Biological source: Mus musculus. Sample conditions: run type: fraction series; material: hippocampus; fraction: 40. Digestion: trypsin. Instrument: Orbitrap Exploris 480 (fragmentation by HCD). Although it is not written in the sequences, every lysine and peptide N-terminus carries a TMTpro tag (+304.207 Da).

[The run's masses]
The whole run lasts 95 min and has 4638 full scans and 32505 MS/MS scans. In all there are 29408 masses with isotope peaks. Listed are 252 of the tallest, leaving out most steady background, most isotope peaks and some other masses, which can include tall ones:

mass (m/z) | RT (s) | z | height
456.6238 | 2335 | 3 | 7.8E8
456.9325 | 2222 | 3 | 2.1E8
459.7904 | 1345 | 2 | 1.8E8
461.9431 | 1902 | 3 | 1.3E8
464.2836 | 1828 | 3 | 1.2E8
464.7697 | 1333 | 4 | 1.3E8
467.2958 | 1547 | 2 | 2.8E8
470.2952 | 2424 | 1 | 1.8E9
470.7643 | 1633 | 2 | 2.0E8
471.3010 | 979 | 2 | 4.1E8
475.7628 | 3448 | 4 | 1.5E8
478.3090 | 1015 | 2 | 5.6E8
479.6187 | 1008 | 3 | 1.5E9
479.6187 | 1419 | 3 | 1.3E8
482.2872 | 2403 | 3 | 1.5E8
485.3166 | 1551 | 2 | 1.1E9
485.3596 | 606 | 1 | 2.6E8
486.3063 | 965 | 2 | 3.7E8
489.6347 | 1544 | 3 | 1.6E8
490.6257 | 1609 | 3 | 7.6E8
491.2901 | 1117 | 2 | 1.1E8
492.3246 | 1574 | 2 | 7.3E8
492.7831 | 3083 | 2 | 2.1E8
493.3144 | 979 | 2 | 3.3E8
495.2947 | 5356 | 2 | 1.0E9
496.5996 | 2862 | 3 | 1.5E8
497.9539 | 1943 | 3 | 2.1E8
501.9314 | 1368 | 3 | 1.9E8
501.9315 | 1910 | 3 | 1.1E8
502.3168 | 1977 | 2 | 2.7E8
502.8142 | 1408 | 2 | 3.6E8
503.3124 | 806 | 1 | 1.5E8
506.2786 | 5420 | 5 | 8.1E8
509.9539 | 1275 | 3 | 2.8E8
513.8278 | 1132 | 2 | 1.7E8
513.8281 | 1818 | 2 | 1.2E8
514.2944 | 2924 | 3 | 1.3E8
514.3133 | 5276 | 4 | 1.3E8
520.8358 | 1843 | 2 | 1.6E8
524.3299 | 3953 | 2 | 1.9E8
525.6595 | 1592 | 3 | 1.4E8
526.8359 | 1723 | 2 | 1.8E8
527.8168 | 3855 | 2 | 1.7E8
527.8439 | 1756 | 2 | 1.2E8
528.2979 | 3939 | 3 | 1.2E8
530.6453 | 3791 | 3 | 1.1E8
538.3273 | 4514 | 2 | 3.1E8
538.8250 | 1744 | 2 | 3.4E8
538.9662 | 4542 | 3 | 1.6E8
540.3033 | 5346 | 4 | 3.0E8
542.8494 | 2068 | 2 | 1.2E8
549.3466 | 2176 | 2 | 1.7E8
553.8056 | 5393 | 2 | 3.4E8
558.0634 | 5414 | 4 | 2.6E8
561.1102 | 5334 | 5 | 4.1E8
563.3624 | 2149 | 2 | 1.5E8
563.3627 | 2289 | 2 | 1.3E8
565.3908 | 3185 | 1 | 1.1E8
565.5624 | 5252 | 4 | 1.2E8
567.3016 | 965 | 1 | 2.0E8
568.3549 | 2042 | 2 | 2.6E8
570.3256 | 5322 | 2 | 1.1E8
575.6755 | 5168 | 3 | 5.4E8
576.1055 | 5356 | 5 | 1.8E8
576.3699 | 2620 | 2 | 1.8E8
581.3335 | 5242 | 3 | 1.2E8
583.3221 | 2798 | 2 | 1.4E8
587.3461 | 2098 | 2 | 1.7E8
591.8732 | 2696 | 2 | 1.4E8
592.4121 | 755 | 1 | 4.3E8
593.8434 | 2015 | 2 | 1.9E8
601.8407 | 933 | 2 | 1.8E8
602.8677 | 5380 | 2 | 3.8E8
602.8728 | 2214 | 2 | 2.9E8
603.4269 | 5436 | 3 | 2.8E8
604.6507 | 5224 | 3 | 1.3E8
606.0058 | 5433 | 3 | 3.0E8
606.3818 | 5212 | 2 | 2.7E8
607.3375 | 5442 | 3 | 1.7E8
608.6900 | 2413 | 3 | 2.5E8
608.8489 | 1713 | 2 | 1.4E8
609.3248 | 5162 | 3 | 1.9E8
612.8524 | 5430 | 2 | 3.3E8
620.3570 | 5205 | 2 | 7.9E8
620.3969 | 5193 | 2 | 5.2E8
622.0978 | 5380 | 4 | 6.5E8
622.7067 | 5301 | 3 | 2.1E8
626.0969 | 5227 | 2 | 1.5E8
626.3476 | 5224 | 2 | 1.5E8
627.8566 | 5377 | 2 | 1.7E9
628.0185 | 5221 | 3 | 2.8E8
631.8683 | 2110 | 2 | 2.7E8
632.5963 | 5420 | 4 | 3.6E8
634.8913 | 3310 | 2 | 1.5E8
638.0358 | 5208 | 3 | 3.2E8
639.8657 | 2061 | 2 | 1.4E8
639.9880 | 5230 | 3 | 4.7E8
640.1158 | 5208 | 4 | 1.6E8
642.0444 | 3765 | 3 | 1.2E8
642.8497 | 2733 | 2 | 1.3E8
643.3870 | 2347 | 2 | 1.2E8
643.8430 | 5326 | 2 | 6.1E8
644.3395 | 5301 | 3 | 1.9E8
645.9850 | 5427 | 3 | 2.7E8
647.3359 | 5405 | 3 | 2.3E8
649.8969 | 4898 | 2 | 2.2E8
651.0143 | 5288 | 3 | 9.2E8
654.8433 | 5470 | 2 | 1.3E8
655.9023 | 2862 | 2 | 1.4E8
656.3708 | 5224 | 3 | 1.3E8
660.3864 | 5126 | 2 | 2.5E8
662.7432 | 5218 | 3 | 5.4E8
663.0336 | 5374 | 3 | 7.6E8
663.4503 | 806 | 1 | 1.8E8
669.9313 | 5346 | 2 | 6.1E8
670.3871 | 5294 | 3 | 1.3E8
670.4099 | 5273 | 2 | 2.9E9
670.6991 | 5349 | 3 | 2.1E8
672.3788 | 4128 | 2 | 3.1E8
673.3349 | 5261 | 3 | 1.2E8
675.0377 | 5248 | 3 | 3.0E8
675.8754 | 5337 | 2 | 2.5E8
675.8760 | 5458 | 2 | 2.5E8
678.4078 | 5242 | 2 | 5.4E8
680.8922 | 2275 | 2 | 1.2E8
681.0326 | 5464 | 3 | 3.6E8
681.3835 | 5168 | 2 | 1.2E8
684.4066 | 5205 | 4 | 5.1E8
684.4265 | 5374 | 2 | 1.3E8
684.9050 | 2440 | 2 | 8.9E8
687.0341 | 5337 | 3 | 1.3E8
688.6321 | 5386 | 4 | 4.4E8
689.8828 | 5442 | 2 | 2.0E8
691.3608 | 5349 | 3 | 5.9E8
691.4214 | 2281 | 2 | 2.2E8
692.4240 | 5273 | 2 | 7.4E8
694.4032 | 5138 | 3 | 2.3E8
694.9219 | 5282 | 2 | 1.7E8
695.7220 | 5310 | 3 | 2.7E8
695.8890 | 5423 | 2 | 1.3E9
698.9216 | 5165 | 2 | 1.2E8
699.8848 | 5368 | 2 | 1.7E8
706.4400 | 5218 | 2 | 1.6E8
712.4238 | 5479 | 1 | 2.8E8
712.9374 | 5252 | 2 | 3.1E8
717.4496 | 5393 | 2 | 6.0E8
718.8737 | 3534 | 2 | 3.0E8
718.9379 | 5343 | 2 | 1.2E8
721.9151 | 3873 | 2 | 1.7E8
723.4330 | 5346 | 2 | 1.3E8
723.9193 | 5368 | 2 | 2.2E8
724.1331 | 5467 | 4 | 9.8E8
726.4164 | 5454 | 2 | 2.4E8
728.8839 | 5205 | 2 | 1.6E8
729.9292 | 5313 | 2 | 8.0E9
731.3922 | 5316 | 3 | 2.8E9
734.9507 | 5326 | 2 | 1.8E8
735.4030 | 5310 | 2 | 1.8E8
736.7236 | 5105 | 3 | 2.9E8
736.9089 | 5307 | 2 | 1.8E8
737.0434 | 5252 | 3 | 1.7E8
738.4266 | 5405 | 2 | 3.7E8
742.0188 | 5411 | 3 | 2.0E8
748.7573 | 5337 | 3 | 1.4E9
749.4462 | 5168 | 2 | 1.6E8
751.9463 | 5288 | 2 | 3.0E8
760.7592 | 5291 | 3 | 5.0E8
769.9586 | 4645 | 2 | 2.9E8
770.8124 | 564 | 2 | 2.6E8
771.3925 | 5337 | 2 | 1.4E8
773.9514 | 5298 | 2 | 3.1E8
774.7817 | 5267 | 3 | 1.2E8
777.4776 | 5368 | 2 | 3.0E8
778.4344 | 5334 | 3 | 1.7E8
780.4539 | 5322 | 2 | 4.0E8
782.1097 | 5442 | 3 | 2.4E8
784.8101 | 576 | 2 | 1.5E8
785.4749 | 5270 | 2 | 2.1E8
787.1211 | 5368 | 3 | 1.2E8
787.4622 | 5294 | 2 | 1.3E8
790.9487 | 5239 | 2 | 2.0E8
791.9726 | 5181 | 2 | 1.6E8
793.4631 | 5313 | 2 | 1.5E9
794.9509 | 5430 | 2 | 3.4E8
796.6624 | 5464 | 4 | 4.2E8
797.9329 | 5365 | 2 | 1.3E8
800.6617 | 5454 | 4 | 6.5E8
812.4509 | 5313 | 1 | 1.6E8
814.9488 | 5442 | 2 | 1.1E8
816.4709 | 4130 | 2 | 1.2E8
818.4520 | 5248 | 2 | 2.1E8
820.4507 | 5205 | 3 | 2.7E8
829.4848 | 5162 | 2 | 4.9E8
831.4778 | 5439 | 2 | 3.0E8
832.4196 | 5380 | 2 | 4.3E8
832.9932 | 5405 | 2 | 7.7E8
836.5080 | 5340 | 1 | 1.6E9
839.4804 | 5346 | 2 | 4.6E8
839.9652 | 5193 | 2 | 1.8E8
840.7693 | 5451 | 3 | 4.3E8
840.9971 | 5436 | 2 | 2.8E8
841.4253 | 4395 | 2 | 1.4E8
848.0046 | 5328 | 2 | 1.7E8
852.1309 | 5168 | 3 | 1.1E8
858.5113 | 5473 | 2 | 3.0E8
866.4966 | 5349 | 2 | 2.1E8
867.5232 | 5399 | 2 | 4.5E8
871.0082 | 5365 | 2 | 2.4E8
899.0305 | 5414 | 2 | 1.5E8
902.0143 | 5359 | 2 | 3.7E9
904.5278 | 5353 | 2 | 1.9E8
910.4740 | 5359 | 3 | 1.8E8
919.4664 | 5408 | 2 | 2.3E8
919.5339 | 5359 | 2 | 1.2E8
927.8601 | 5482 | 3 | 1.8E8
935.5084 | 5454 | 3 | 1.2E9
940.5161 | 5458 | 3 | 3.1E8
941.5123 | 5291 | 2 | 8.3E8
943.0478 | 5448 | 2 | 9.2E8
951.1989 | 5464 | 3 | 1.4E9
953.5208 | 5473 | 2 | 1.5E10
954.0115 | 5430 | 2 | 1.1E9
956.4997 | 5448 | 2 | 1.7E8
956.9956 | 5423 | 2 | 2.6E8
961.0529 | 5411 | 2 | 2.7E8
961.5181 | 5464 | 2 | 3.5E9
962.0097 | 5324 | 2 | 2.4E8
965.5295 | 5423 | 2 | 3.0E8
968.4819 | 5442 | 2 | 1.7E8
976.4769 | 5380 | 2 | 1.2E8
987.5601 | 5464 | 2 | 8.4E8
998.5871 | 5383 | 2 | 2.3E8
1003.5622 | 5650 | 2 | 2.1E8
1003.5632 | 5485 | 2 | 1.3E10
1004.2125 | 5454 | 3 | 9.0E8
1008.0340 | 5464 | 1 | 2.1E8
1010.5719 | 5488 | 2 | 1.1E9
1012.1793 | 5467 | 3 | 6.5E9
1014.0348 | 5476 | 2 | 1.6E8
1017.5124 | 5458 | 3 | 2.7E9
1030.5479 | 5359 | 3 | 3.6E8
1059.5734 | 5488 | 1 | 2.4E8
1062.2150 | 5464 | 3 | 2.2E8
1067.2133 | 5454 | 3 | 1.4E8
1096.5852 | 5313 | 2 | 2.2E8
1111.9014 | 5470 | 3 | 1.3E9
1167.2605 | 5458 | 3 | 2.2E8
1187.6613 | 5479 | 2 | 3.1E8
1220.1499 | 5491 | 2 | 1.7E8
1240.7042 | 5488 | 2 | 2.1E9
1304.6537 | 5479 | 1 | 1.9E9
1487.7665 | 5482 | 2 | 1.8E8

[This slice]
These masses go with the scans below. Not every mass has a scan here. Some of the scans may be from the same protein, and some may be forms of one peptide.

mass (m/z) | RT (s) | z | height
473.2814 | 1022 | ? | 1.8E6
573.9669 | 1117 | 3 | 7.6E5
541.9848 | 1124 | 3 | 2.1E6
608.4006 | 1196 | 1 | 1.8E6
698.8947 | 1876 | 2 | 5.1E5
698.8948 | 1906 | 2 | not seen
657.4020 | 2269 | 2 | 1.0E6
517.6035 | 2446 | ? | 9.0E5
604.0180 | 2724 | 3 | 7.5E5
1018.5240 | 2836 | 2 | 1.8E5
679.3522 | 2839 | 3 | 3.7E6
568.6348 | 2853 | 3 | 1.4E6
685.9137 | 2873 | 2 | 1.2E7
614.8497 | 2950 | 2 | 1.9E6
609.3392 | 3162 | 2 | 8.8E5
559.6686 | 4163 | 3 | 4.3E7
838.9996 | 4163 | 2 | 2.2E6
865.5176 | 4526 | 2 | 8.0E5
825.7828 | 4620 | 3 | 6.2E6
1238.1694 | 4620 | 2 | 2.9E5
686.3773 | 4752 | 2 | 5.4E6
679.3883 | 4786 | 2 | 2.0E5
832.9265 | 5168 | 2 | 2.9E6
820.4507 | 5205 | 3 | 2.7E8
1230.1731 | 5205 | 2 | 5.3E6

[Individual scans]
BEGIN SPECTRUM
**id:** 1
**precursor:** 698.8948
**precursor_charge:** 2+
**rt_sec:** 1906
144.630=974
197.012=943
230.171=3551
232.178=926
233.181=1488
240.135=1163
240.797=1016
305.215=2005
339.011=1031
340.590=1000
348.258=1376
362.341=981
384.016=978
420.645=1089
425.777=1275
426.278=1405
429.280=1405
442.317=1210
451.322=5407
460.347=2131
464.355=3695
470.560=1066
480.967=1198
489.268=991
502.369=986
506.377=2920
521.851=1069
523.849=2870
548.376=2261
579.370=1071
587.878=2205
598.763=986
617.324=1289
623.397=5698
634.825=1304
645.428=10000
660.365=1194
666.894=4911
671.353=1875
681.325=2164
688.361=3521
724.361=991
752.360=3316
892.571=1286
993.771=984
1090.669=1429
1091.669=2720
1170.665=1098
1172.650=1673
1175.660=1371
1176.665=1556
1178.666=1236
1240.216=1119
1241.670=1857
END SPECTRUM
Best match: DNM[+15.9949]APPK [highly likely, 95%]
Peak annotations: [(645.428, "y3"), (451.322, "y1"), (666.894, "prec-CH4SO(2+)"), (688.361, "b4-CH4SO"), (752.360, "b4"), (548.376, "y2"), (681.325, "b3"), (305.215, "tag ion"), (617.324, "b3-CH4SO"), (724.361, "a4")]

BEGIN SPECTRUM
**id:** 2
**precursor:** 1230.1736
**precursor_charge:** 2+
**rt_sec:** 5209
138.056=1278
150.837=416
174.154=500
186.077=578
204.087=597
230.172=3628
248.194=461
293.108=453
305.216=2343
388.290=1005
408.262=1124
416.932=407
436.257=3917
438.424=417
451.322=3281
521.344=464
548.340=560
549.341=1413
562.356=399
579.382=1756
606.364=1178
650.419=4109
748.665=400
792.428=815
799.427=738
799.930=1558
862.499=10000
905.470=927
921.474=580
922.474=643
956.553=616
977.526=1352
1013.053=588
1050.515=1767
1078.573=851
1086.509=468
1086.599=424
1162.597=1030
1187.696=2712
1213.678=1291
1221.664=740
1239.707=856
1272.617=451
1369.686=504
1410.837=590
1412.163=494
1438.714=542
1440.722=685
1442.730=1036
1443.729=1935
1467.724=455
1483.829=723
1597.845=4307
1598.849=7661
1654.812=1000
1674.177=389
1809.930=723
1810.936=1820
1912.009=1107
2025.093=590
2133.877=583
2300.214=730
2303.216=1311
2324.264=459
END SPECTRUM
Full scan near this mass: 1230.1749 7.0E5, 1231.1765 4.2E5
Best match: MLGGEEEKDPDAQK [almost certain, 99%]
Peak annotations: [(862.499, "y5"), (1598.849, "b9 iso1"), (1597.845, "b9"), (650.419, "y3"), (436.257, "b1"), (451.322, "y1"), (305.216, "tag ion"), (1050.515, "b7"), (579.382, "y2"), (549.341, "b2"), (977.526, "y6"), (606.364, "b3"), (408.262, "a1"), (905.470, "b11(2+)"), (792.428, "b5"), (1221.664, "prec-NH3(2+)"), (799.427, "b9(2+)"), (1809.930, "b11"), (922.474, "b6 iso1"), (921.474, "b6"), (548.340, "KD internal"), (521.344, "a2"), (562.356, "y2-NH3")]

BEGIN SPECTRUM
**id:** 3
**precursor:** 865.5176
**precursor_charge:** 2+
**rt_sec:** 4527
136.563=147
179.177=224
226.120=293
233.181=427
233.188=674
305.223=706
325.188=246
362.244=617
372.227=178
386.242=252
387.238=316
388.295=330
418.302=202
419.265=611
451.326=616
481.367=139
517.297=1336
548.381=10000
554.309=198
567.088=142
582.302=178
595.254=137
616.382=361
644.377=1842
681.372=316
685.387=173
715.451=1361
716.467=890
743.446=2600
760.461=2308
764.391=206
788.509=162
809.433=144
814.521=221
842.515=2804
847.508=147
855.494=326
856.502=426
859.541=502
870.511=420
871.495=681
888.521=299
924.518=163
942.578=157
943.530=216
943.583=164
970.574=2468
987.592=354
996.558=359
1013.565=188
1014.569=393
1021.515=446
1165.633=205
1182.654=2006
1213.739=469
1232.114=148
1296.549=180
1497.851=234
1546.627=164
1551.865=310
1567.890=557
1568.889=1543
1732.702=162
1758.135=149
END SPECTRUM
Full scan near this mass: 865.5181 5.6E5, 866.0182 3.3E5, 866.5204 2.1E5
Best match: GGPQVVQPDPK [highly likely, 90%]
Peak annotations: [(548.381, "y2"), (842.515, "b6"), (743.446, "b5"), (970.574, "b7"), (760.461, "y4"), (1182.654, "b9"), (644.377, "b4"), (715.451, "a5"), (871.495, "y5-NH3"), (362.244, "b1"), (451.326, "y1"), (419.265, "b2"), (870.511, "y5-H2O"), (616.382, "a4"), (987.592, "y6"), (888.521, "y5"), (226.120, "PQ internal"), (325.188, "PQV internal"), (814.521, "a6"), (1165.633, "b9-NH3"), (943.583, "a7 iso1"), (942.578, "a7")]

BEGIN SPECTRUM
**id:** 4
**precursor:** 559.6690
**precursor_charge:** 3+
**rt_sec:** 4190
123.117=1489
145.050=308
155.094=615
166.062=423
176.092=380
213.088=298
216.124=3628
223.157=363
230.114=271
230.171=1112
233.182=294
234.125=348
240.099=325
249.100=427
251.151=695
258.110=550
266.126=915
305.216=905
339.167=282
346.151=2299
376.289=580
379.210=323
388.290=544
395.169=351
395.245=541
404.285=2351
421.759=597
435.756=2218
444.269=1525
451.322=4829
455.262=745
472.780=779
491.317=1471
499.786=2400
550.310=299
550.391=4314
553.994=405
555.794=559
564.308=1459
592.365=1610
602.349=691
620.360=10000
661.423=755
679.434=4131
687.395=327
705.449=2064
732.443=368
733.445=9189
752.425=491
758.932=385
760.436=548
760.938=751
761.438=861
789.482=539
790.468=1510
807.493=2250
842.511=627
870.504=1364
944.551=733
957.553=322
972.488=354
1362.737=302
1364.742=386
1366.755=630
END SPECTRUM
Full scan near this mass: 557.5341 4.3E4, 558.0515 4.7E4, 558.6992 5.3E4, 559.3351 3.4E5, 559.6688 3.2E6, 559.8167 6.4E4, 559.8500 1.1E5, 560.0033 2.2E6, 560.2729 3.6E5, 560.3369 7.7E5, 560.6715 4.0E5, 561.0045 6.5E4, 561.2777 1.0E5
Best match: VSELHQEVK [almost certain, 99%]
Peak annotations: [(620.360, "b3"), (733.445, "b4"), (451.322, "y1"), (550.391, "y2"), (679.434, "y3"), (499.786, "b6(2+)"), (404.285, "b1"), (807.493, "y4"), (435.756, "b5(2+)"), (705.449, "a4"), (592.365, "a3"), (790.468, "y4-NH3"), (491.317, "b2"), (564.308, "b7(2+)"), (870.504, "b5"), (266.126, "HQ internal"), (305.216, "tag ion"), (472.780, "y5(2+)"), (661.423, "y3-H2O"), (944.551, "y5"), (251.151, "LH internal"), (602.349, "b3-H2O"), (842.511, "a5"), (376.289, "a1"), (555.794, "b7-NH3(2+)"), (258.110, "QE internal"), (395.245, "y4-H2O(2+)"), (789.482, "y4-H2O"), (553.994, "prec-NH3(3+)"), (223.157, "LH-CO internal"), (395.169, "HQE internal"), (240.099, "QE-H2O internal"), (379.210, "LHQ internal"), (230.114, "QE-CO internal")]

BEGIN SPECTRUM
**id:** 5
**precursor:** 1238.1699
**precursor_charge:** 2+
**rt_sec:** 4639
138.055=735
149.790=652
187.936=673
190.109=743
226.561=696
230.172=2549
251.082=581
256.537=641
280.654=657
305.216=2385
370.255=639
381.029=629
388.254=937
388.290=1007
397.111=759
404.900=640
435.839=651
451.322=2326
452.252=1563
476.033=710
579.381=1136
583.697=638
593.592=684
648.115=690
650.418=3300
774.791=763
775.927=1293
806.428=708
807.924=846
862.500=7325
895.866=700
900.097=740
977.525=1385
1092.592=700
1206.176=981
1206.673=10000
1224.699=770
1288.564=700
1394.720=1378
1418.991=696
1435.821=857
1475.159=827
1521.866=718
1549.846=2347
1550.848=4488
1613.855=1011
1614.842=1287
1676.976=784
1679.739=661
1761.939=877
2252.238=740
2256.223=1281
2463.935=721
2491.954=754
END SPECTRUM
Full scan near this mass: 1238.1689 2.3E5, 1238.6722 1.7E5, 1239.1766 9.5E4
Relative to scan 2, the neutral mass is about 15.99 Da heavier. Recurring here: scan 2's y1, y2, y3, y5 and y6. Moved by the same mass: scan 2's b1 to 452.252.
Best match: M[+15.9949]LGGEEEKDPDAQK [highly likely, 90%]
Peak annotations: [(862.500, "y5"), (650.418, "y3"), (305.216, "tag ion"), (1549.846, "b9-CH4SO"), (451.322, "y1"), (452.252, "b1"), (977.525, "y6"), (579.381, "y2"), (1206.176, "prec-CH4SO(2+)"), (806.428, "EEKD internal")]

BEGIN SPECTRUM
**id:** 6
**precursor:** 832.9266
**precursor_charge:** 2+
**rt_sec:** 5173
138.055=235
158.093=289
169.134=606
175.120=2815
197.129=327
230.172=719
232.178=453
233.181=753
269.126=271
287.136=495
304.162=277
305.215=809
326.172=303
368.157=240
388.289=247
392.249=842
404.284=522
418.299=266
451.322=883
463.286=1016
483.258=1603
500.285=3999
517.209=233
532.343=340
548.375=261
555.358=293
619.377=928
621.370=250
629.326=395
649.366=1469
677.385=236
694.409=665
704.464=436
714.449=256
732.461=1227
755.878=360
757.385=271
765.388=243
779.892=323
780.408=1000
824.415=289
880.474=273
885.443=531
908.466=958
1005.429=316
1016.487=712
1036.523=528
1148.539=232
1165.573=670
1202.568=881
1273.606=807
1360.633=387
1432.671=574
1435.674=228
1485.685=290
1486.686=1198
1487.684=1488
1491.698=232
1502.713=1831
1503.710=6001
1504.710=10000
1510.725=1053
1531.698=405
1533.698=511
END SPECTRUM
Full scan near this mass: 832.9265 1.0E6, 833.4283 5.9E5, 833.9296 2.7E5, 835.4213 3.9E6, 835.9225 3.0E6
Best match: SAWMQQEPVER [almost certain, 99%]
Peak annotations: [(500.285, "y4"), (175.120, "y1"), (483.258, "y4-NH3"), (649.366, "b3"), (463.286, "b2"), (780.408, "b4"), (908.466, "b5"), (1202.568, "y9"), (392.249, "b1"), (305.215, "tag ion"), (1273.606, "y10"), (1016.487, "y8"), (1165.573, "b7"), (885.443, "y7"), (1036.523, "b6"), (287.136, "y2-NH3"), (629.326, "y5"), (326.172, "EPV internal"), (824.415, "prec-NH3(2+)"), (158.093, "y1-NH3"), (304.162, "y2"), (880.474, "a5"), (757.385, "y6"), (621.370, "a3"), (517.209, "MQQE internal"), (1148.539, "b7-NH3")]

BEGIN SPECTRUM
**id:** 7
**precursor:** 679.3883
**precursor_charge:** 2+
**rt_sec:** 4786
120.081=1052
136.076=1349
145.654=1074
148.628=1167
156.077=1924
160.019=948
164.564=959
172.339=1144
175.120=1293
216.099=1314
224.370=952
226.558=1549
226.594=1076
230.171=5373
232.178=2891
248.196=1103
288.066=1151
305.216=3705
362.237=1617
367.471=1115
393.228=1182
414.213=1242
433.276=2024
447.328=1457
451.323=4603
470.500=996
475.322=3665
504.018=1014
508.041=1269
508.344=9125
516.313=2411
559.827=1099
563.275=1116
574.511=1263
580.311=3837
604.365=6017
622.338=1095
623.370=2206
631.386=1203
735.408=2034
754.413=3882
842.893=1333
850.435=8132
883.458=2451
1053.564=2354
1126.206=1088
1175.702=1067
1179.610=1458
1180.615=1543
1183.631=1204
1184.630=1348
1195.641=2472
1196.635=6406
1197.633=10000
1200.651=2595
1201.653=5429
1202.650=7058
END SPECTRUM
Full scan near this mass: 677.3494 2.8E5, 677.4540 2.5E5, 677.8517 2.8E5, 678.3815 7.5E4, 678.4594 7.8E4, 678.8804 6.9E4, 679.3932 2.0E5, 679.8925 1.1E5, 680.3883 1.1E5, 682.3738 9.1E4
Best match: GIEMDGK [almost certain, 99%]
Peak annotations: [(508.344, "y2"), (850.435, "b5"), (604.365, "b3"), (451.323, "y1"), (754.413, "y4"), (305.216, "tag ion"), (475.322, "b2"), (883.458, "y5"), (623.370, "y3"), (735.408, "b4"), (362.237, "b1"), (447.328, "a2")]

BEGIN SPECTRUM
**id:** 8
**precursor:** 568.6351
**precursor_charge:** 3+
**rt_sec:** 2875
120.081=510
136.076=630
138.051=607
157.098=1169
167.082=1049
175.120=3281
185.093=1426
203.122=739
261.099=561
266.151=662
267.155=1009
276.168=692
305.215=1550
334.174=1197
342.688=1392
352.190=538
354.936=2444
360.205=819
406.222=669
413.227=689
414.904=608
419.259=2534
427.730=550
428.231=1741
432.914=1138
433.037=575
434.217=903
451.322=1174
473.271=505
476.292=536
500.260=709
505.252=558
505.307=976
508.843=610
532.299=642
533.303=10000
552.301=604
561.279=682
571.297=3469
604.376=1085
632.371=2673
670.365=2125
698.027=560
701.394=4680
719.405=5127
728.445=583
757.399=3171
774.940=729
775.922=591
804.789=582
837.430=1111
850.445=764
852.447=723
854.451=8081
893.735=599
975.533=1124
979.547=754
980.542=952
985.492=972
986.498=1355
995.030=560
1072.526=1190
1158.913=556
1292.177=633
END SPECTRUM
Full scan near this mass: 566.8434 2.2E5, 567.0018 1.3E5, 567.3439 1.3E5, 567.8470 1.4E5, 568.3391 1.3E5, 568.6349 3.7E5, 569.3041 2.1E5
Best match: NNVSMPSVASHTR [almost certain, 99%]
Peak annotations: [(533.303, "b2"), (854.451, "y8"), (719.405, "b4"), (701.394, "b4-H2O"), (571.297, "y5"), (175.120, "y1"), (757.399, "y7"), (632.371, "b3"), (419.259, "b1"), (670.365, "y6"), (305.215, "tag ion"), (185.093, "PS internal"), (1072.526, "y10"), (157.098, "PS-CO internal"), (837.430, "y8-NH3"), (604.376, "a3"), (167.082, "PS-H2O internal"), (505.307, "a2"), (985.492, "y9"), (850.445, "b5"), (852.447, "prec(2+)"), (500.260, "y4"), (276.168, "y2"), (413.227, "y3"), (427.730, "y8(2+)")]

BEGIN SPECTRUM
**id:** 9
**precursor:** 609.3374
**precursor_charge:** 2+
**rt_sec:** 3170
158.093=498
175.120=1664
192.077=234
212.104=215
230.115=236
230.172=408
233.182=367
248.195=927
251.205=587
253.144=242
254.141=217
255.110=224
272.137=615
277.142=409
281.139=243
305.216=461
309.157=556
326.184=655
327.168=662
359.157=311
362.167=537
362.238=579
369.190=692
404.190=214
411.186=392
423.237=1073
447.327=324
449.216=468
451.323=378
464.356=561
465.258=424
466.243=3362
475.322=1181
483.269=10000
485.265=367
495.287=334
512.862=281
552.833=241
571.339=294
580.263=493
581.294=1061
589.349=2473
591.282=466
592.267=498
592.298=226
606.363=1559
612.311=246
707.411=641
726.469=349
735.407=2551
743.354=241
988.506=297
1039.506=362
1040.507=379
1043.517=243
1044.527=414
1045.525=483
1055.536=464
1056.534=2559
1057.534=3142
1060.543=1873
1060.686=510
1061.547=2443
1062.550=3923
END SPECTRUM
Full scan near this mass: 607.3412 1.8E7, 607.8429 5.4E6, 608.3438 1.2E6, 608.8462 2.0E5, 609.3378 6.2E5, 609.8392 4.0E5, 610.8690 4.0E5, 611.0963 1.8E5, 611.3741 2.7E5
Best match: GIMEPPNR [almost certain, 98%]
Peak annotations: [(483.269, "y4"), (466.243, "y4-NH3"), (735.407, "b4"), (175.120, "y1"), (606.363, "b3"), (475.322, "b2"), (369.190, "y3-NH3"), (707.411, "a4"), (272.137, "y2-NH3"), (362.238, "b1"), (309.157, "PPN internal"), (158.093, "y1-NH3"), (305.216, "tag ion"), (465.258, "y4-H2O"), (447.327, "a2"), (612.311, "y5"), (743.354, "y6")]

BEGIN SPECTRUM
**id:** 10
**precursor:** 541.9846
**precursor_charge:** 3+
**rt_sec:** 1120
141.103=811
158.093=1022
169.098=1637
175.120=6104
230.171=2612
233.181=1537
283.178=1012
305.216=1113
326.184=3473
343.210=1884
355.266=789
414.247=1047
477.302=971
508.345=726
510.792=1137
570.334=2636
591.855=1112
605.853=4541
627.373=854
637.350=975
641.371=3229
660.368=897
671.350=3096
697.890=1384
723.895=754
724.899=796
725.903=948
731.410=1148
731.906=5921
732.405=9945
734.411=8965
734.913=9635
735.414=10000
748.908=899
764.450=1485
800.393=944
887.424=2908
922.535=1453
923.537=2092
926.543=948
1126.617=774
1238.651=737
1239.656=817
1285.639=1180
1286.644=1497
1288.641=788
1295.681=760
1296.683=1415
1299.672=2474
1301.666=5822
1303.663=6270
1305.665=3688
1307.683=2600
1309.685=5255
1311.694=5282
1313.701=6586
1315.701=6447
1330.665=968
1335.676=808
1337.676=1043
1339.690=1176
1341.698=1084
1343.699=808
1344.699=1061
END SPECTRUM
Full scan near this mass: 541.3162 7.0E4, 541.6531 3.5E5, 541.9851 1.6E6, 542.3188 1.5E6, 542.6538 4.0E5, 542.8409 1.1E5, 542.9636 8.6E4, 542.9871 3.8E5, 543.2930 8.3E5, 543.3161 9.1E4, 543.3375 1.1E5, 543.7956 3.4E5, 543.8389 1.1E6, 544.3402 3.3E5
Best match: KSEEGAAPAR [almost certain, 99%]
Peak annotations: [(175.120, "y1"), (605.853, "b6(2+)"), (326.184, "y3-NH3"), (641.371, "b7(2+)"), (671.350, "y7"), (887.424, "y9"), (570.334, "b5(2+)"), (343.210, "y3"), (305.216, "tag ion"), (414.247, "y4"), (158.093, "y1-NH3"), (477.302, "b3(2+)"), (800.393, "y8")]

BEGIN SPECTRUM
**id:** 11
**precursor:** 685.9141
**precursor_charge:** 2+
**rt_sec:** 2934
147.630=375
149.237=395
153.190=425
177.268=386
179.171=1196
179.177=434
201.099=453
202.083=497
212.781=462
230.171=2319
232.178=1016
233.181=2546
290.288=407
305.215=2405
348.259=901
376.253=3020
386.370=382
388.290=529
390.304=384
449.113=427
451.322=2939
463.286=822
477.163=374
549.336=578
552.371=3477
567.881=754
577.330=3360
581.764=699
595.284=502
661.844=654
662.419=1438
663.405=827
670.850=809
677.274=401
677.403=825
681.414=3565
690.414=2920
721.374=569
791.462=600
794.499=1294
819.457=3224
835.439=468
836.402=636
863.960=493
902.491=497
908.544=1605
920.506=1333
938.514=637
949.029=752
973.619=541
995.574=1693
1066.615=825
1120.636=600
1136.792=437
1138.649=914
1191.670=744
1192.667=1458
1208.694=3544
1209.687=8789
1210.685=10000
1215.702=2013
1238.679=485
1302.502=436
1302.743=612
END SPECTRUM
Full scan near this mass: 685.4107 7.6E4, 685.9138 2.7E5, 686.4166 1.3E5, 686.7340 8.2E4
Best match: ASNIETK [almost certain, 99%]
Peak annotations: [(681.414, "y3"), (552.371, "y2"), (577.330, "b3"), (819.457, "b5"), (376.253, "b1"), (451.322, "y1"), (690.414, "b4"), (305.215, "tag ion"), (995.574, "y6"), (908.544, "y5"), (662.419, "a4"), (920.506, "b6"), (794.499, "y4"), (348.259, "a1"), (663.405, "y3-H2O"), (677.403, "prec-NH3(2+)"), (463.286, "b2"), (791.462, "a5"), (549.336, "a3"), (902.491, "b6-H2O")]

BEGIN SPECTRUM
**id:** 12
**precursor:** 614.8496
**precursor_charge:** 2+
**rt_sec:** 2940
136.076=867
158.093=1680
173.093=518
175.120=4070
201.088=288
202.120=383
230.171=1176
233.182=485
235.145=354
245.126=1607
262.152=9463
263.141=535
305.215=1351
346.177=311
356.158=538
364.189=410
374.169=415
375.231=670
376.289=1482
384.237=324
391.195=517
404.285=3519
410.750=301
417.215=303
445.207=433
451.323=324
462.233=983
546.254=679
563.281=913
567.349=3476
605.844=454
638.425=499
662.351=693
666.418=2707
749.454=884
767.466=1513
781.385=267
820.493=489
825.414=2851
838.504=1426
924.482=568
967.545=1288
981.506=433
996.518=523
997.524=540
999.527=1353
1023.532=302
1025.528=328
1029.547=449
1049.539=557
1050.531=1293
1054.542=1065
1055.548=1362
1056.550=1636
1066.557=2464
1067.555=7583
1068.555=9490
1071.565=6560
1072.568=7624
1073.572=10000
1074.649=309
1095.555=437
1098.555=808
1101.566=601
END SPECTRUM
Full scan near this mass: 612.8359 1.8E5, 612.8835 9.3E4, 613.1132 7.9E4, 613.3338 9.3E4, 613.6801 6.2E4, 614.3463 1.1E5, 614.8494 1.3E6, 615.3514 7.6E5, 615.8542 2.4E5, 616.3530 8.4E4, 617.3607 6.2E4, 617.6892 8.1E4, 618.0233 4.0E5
Best match: VYVTAESR [almost certain, 99%]
Peak annotations: [(262.152, "y2"), (175.120, "y1"), (404.285, "b1"), (567.349, "b2"), (825.414, "y7"), (666.418, "b3"), (158.093, "y1-NH3"), (245.126, "y2-NH3"), (767.466, "b4"), (376.289, "a1"), (838.504, "b5"), (305.215, "tag ion"), (967.545, "b6"), (462.233, "y4"), (563.281, "y5"), (749.454, "b4-H2O"), (136.076, "imm(Y)"), (662.351, "y6"), (546.254, "y5-NH3"), (391.195, "y3"), (638.425, "a3"), (820.493, "b5-H2O"), (605.844, "prec-H2O(2+)"), (445.207, "y4-NH3"), (374.169, "y3-NH3"), (364.189, "YVT internal"), (346.177, "YVT-H2O internal")]

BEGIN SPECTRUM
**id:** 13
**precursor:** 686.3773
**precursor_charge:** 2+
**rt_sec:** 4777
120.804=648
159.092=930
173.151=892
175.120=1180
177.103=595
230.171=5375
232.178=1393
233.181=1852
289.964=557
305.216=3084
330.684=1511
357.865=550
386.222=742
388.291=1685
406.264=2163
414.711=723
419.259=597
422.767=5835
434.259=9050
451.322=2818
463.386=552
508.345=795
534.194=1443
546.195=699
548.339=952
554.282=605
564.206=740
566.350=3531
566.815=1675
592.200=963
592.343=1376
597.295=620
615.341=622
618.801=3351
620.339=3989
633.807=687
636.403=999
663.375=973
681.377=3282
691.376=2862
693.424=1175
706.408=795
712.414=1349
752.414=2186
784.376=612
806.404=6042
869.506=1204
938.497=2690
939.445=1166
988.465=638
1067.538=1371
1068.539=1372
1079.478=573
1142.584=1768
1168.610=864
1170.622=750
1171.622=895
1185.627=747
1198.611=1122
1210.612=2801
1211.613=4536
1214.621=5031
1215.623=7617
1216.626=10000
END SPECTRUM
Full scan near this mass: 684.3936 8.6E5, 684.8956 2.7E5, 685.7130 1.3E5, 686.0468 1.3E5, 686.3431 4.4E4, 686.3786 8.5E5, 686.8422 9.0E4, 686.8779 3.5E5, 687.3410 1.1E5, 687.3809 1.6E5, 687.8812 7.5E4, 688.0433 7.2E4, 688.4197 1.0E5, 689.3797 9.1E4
Best match: NSNADDK [more likely than not, 75%]
Peak annotations: [(806.404, "b5"), (620.339, "b3"), (566.350, "y2"), (681.377, "y3"), (305.216, "tag ion"), (691.376, "b4"), (451.322, "y1"), (752.414, "y4"), (592.343, "a3"), (663.375, "a4"), (548.339, "y2-H2O"), (419.259, "b1")]

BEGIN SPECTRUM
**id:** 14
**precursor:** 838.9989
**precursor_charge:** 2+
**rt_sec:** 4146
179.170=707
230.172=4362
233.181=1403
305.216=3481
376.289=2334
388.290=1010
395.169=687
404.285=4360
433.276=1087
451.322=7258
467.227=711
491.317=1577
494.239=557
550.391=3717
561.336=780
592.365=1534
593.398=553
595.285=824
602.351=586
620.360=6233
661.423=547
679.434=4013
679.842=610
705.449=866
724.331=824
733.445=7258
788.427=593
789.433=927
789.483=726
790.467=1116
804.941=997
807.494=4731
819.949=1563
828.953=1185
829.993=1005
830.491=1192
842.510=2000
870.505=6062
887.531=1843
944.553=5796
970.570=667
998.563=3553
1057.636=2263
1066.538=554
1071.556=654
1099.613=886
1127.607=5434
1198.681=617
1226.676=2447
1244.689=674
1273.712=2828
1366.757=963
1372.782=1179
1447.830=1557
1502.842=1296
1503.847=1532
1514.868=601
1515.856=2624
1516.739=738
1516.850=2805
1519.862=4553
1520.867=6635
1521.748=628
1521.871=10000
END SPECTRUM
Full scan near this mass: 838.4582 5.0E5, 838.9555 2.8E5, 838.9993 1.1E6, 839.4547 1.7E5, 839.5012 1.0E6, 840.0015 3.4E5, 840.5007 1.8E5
Same neutral mass as scan 4, at another charge. Shared peaks include scan 4's b3, b4, b5, y1, y2, y3, y4 and y5.
Best match: VSELHQEVK [almost certain, 99%]
Peak annotations: [(451.322, "y1"), (733.445, "b4"), (620.360, "b3"), (870.505, "b5"), (944.553, "y5"), (1127.607, "b7"), (807.494, "y4"), (404.285, "b1"), (679.434, "y3"), (550.391, "y2"), (998.563, "b6"), (305.216, "tag ion"), (1273.712, "y8"), (1226.676, "b8"), (376.289, "a1"), (1057.636, "y6"), (842.510, "a5"), (491.317, "b2"), (592.365, "a3"), (830.491, "prec-NH3(2+)"), (790.467, "y4-NH3"), (829.993, "prec-H2O(2+)"), (1099.613, "a7"), (705.449, "a4"), (789.483, "y4-H2O"), (467.227, "SELH internal"), (395.169, "HQE internal"), (970.570, "a6"), (1198.681, "a8"), (602.351, "b3-H2O"), (494.239, "HQEV internal"), (661.423, "y3-H2O")]

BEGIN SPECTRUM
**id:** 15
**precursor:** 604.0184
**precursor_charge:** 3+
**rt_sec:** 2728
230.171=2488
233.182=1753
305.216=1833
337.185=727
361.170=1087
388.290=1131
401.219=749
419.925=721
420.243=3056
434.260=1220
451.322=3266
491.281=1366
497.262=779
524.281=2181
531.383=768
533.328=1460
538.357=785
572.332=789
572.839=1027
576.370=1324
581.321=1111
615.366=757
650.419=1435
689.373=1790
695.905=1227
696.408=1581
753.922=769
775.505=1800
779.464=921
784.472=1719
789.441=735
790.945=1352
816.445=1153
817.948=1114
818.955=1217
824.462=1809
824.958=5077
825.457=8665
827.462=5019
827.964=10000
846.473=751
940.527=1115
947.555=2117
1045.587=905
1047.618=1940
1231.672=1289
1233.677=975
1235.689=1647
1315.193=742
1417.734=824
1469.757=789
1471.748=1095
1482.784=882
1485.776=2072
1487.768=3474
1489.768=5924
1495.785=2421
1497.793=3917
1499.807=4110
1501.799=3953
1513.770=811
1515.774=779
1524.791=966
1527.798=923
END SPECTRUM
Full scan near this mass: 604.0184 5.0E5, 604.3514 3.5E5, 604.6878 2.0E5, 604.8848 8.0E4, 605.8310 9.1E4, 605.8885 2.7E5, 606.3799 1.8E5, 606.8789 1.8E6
Best match: DLSSRPAEAQK [highly likely, 90%]
Peak annotations: [(451.322, "y1"), (420.243, "b1"), (947.555, "y6"), (305.216, "tag ion"), (696.408, "y10(2+) iso1"), (533.328, "b2"), (650.419, "y3"), (1231.672, "b9"), (695.905, "y10(2+)"), (779.464, "y4"), (846.473, "b5-NH3")]

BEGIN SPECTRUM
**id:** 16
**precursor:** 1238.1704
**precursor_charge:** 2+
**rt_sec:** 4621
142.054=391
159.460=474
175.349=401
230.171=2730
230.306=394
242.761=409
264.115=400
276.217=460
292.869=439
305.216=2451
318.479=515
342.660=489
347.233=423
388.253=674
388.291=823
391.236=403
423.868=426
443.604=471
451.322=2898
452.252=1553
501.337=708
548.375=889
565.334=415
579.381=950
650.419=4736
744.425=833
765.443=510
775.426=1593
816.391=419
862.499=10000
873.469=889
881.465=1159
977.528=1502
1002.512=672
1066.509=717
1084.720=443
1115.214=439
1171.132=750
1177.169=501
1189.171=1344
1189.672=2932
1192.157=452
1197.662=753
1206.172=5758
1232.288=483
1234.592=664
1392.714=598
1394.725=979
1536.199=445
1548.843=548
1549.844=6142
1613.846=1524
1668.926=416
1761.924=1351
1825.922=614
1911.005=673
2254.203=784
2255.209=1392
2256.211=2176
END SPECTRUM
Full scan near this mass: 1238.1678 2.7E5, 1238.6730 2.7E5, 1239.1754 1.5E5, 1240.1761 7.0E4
The same precursor as scan 5 and at about the same time. The peaks in common include scan 5's b1, y1, y2, y3, y5 and y6.
Best match: M[+15.9949]LGGEEEKDPDAQK [almost certain, 99%]
Peak annotations: [(862.499, "y5"), (1549.844, "b9-CH4SO"), (1206.172, "prec-CH4SO(2+)"), (650.419, "y3"), (451.322, "y1"), (305.216, "tag ion"), (452.252, "b1"), (1613.846, "b9"), (977.528, "y6"), (1761.924, "b11-CH4SO"), (579.381, "y2"), (873.469, "b6-CH4SO"), (744.425, "b5-CH4SO"), (1066.509, "b7"), (501.337, "b2-CH4SO"), (1911.005, "y12"), (1002.512, "b7-CH4SO"), (1825.922, "b11"), (765.443, "y4"), (565.334, "b2")]

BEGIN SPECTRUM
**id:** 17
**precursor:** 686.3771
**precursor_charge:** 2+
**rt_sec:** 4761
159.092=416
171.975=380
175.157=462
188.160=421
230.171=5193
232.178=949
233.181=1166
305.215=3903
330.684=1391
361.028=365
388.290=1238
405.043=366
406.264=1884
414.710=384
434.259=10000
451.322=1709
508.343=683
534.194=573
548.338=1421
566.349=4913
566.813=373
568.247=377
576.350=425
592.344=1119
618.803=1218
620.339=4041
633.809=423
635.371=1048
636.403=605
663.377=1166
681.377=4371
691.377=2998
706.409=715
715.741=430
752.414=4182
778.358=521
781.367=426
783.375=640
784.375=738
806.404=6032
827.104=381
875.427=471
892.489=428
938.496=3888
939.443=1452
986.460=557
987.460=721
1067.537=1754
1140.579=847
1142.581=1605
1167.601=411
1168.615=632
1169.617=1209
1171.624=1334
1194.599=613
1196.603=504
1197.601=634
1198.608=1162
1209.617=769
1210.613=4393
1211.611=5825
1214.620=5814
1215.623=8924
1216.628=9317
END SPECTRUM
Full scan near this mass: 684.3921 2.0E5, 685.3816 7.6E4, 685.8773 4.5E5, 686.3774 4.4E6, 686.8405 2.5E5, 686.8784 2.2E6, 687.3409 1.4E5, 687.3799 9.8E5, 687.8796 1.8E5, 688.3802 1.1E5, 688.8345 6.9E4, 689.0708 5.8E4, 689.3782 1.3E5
Best match: NSNADDK [about even, 40%]
Peak annotations: [(806.404, "b5"), (566.349, "y2"), (681.377, "y3"), (752.414, "y4"), (620.339, "b3"), (305.215, "tag ion"), (691.377, "b4"), (451.322, "y1"), (548.338, "y2-H2O"), (663.377, "a4"), (592.344, "a3")]

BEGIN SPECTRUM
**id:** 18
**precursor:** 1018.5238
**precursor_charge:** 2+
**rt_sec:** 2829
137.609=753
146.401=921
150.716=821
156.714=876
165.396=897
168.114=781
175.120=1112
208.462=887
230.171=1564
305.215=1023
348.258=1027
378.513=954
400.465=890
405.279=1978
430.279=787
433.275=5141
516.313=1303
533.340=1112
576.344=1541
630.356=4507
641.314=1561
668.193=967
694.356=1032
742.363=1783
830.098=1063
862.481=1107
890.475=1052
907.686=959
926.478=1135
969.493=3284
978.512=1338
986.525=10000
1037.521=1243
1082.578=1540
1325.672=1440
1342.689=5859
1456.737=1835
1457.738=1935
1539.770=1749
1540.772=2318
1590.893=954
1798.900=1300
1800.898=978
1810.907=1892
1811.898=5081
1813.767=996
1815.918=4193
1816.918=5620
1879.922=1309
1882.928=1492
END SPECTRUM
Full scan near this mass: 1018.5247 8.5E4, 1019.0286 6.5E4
Best match: QM[+15.9949]NPYIQVTSHQNR [almost certain, 99%]
Peak annotations: [(986.525, "prec-CH4SO(2+)"), (1342.689, "y11"), (433.275, "b1"), (630.356, "b3-CH4SO"), (969.493, "y8"), (1540.772, "y13-CH4SO iso1"), (405.279, "a1"), (1457.738, "y12 iso1"), (1456.737, "y12"), (742.363, "y6"), (1539.770, "y13-CH4SO"), (641.314, "y5"), (1082.578, "y9"), (1325.672, "y11-NH3"), (516.313, "b2-CH4SO"), (175.120, "y1"), (890.475, "b5-CH4SO"), (694.356, "b3"), (305.215, "tag ion")]

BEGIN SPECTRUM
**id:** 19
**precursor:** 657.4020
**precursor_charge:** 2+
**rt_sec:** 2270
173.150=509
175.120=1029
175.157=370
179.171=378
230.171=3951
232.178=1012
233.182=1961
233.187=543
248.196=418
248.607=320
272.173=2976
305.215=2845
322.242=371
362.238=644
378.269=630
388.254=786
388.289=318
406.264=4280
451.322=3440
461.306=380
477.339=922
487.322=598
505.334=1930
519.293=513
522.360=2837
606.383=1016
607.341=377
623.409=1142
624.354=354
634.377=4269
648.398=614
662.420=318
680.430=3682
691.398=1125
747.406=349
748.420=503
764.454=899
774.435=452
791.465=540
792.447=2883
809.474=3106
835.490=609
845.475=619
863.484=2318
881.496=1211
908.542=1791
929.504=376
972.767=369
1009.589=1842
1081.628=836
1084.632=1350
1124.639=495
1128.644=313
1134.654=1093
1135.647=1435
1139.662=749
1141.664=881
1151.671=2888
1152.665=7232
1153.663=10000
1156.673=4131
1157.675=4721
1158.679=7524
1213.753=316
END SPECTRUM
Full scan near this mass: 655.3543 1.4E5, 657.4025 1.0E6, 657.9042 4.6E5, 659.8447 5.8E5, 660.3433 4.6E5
Best match: TVEGTAK [almost certain, 99%]
Peak annotations: [(406.264, "b1"), (634.377, "b3"), (680.430, "y4"), (451.322, "y1"), (809.474, "y5"), (792.447, "b5"), (305.215, "tag ion"), (522.360, "y2"), (863.484, "b6"), (505.334, "b2"), (908.542, "y6"), (623.409, "y3"), (691.398, "b4"), (606.383, "a3"), (477.339, "a2"), (764.454, "a5"), (378.269, "a1"), (845.475, "b6-H2O"), (648.398, "prec-H2O(2+)"), (835.490, "a6"), (487.322, "b2-H2O"), (791.465, "y5-H2O"), (774.435, "b5-H2O"), (662.420, "y4-H2O")]

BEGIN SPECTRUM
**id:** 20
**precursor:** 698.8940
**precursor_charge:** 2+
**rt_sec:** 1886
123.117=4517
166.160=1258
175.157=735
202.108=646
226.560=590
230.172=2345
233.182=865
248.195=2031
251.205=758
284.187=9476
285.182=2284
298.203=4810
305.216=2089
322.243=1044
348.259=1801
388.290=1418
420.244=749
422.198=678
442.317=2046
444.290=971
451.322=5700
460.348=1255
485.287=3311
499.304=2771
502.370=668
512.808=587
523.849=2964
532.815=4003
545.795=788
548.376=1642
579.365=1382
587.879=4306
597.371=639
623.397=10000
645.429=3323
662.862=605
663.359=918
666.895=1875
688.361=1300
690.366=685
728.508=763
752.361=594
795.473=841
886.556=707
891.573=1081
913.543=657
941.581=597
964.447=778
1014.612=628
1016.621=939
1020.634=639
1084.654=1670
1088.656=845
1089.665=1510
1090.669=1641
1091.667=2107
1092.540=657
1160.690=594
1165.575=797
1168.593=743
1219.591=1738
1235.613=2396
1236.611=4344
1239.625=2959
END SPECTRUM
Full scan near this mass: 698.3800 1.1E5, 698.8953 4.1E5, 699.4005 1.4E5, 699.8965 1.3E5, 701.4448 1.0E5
The same precursor as scan 1 and at about the same time. Recurring here: that scan's b4, y1, y2 and y3.
Best match: DNM[+15.9949]APPK [highly likely, 90%]
Peak annotations: [(451.322, "y1"), (645.429, "y3"), (305.216, "tag ion"), (666.895, "prec-CH4SO(2+)"), (548.376, "y2"), (688.361, "b4-CH4SO"), (420.244, "b1"), (913.543, "y6-CH4SO"), (752.361, "b4")]

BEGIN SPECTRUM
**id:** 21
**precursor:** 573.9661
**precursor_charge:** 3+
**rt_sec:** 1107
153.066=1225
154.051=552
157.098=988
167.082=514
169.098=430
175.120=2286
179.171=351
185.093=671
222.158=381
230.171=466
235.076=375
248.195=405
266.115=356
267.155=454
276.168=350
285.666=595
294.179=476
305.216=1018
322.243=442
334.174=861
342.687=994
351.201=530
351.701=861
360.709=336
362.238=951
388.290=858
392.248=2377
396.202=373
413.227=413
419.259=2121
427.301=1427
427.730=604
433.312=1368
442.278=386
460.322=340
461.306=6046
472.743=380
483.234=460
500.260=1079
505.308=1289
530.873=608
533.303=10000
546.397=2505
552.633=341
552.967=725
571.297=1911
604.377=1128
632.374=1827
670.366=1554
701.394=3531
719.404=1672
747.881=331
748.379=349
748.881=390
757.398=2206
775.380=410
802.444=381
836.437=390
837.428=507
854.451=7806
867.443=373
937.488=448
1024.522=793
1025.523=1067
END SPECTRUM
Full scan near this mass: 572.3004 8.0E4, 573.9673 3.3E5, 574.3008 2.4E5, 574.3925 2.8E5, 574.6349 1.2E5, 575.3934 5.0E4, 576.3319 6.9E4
Relative to scan 8, this peptide measures about 15.99 Da heavier. Recurring here: scan 8's y2, y3, y4, y5, y6, y7, y8 and y8(2+).
Best match: NNVSM[+15.9949]PSVASHTR [almost certain, 99%]
Peak annotations: [(533.303, "b2"), (854.451, "y8"), (701.394, "b4-H2O"), (175.120, "y1"), (757.398, "y7"), (419.259, "b1"), (571.297, "y5"), (632.374, "b3"), (719.404, "b4"), (670.366, "y6"), (505.308, "a2"), (604.377, "a3"), (500.260, "y4"), (305.216, "tag ion"), (157.098, "PS-CO internal"), (1024.522, "y10-CH4SO"), (185.093, "PS internal"), (427.730, "y8(2+)"), (167.082, "PS-H2O internal"), (837.428, "y8-NH3"), (483.234, "y4-NH3"), (937.488, "y9-CH4SO"), (413.227, "y3"), (836.437, "y8-H2O"), (802.444, "b5-CH4SO"), (235.076, "SM[+15.9949] internal"), (396.202, "y3-NH3"), (276.168, "y2"), (552.633, "prec-CH4SO(3+)")]

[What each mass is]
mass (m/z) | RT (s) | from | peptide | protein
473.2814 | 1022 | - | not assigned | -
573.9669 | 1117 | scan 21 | NNVSM[+15.9949]PSVASHTR | Kalrn
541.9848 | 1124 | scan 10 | KSEEGAAPAR | Abl2
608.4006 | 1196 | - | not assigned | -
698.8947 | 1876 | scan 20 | DNM[+15.9949]APPK | Cracdl
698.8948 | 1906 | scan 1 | DNM[+15.9949]APPK | Cracdl
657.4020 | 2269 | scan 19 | TVEGTAK | Slc8a3
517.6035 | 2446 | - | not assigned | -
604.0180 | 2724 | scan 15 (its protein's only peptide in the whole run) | DLSSRPAEAQK | Ppp1r18 (rests on one peptide)
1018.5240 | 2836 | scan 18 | QM[+15.9949]NPYIQVTSHQNR | Uba1
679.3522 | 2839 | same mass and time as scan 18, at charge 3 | QM[+15.9949]NPYIQVTSHQNR | Uba1
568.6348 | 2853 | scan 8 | NNVSMPSVASHTR | Kalrn
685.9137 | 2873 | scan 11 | ASNIETK | Kalrn
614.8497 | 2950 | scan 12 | VYVTAESR | Abl2
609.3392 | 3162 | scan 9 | GIMEPPNR | Cracdl
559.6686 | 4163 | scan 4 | VSELHQEVK | Pacsin1
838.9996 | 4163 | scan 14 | VSELHQEVK | Pacsin1
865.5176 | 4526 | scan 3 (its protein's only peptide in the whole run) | GGPQVVQPDPK | Aoc1l3 (rests on one peptide)
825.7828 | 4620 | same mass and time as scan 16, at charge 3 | M[+15.9949]LGGEEEKDPDAQK | Cplx2
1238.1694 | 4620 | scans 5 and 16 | M[+15.9949]LGGEEEKDPDAQK | Cplx2
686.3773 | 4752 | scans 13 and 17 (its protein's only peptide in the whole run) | NSNADDK (uncertain) | Tcf20, if the peptide is right (rests on one peptide)
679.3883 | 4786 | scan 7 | GIEMDGK | Slc8a3
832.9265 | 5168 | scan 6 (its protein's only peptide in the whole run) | SAWMQQEPVER | Bop1 (rests on one peptide)
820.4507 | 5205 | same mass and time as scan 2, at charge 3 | MLGGEEEKDPDAQK | Cplx2
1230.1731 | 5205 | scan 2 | MLGGEEEKDPDAQK | Cplx2

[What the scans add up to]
- Scans 1, 9 and 20: 2 peptides of Capping protein inhibiting regulator of actin like (Cracdl, E9Q3M9). These scans cover residues 469-475 and 644-651 of its 1175 residues.
- Scans 7 and 19: 2 peptides of Sodium/calcium exchanger 3 (Slc8a3, S4R2P9). These scans cover residues 284-290 and 568-574 of its 928 residues.
- Scans 8, 11 and 21: 2 peptides of Kalirin (Kalrn, A2CG49). These scans cover residues 1056-1068 and 1535-1541 of its 2964 residues.
- Scans 10 and 12: 2 peptides of Tyrosine-protein kinase ABL2 (Abl2, Q4JIM5). These scans cover residues 230-237 and 838-847 of its 1182 residues.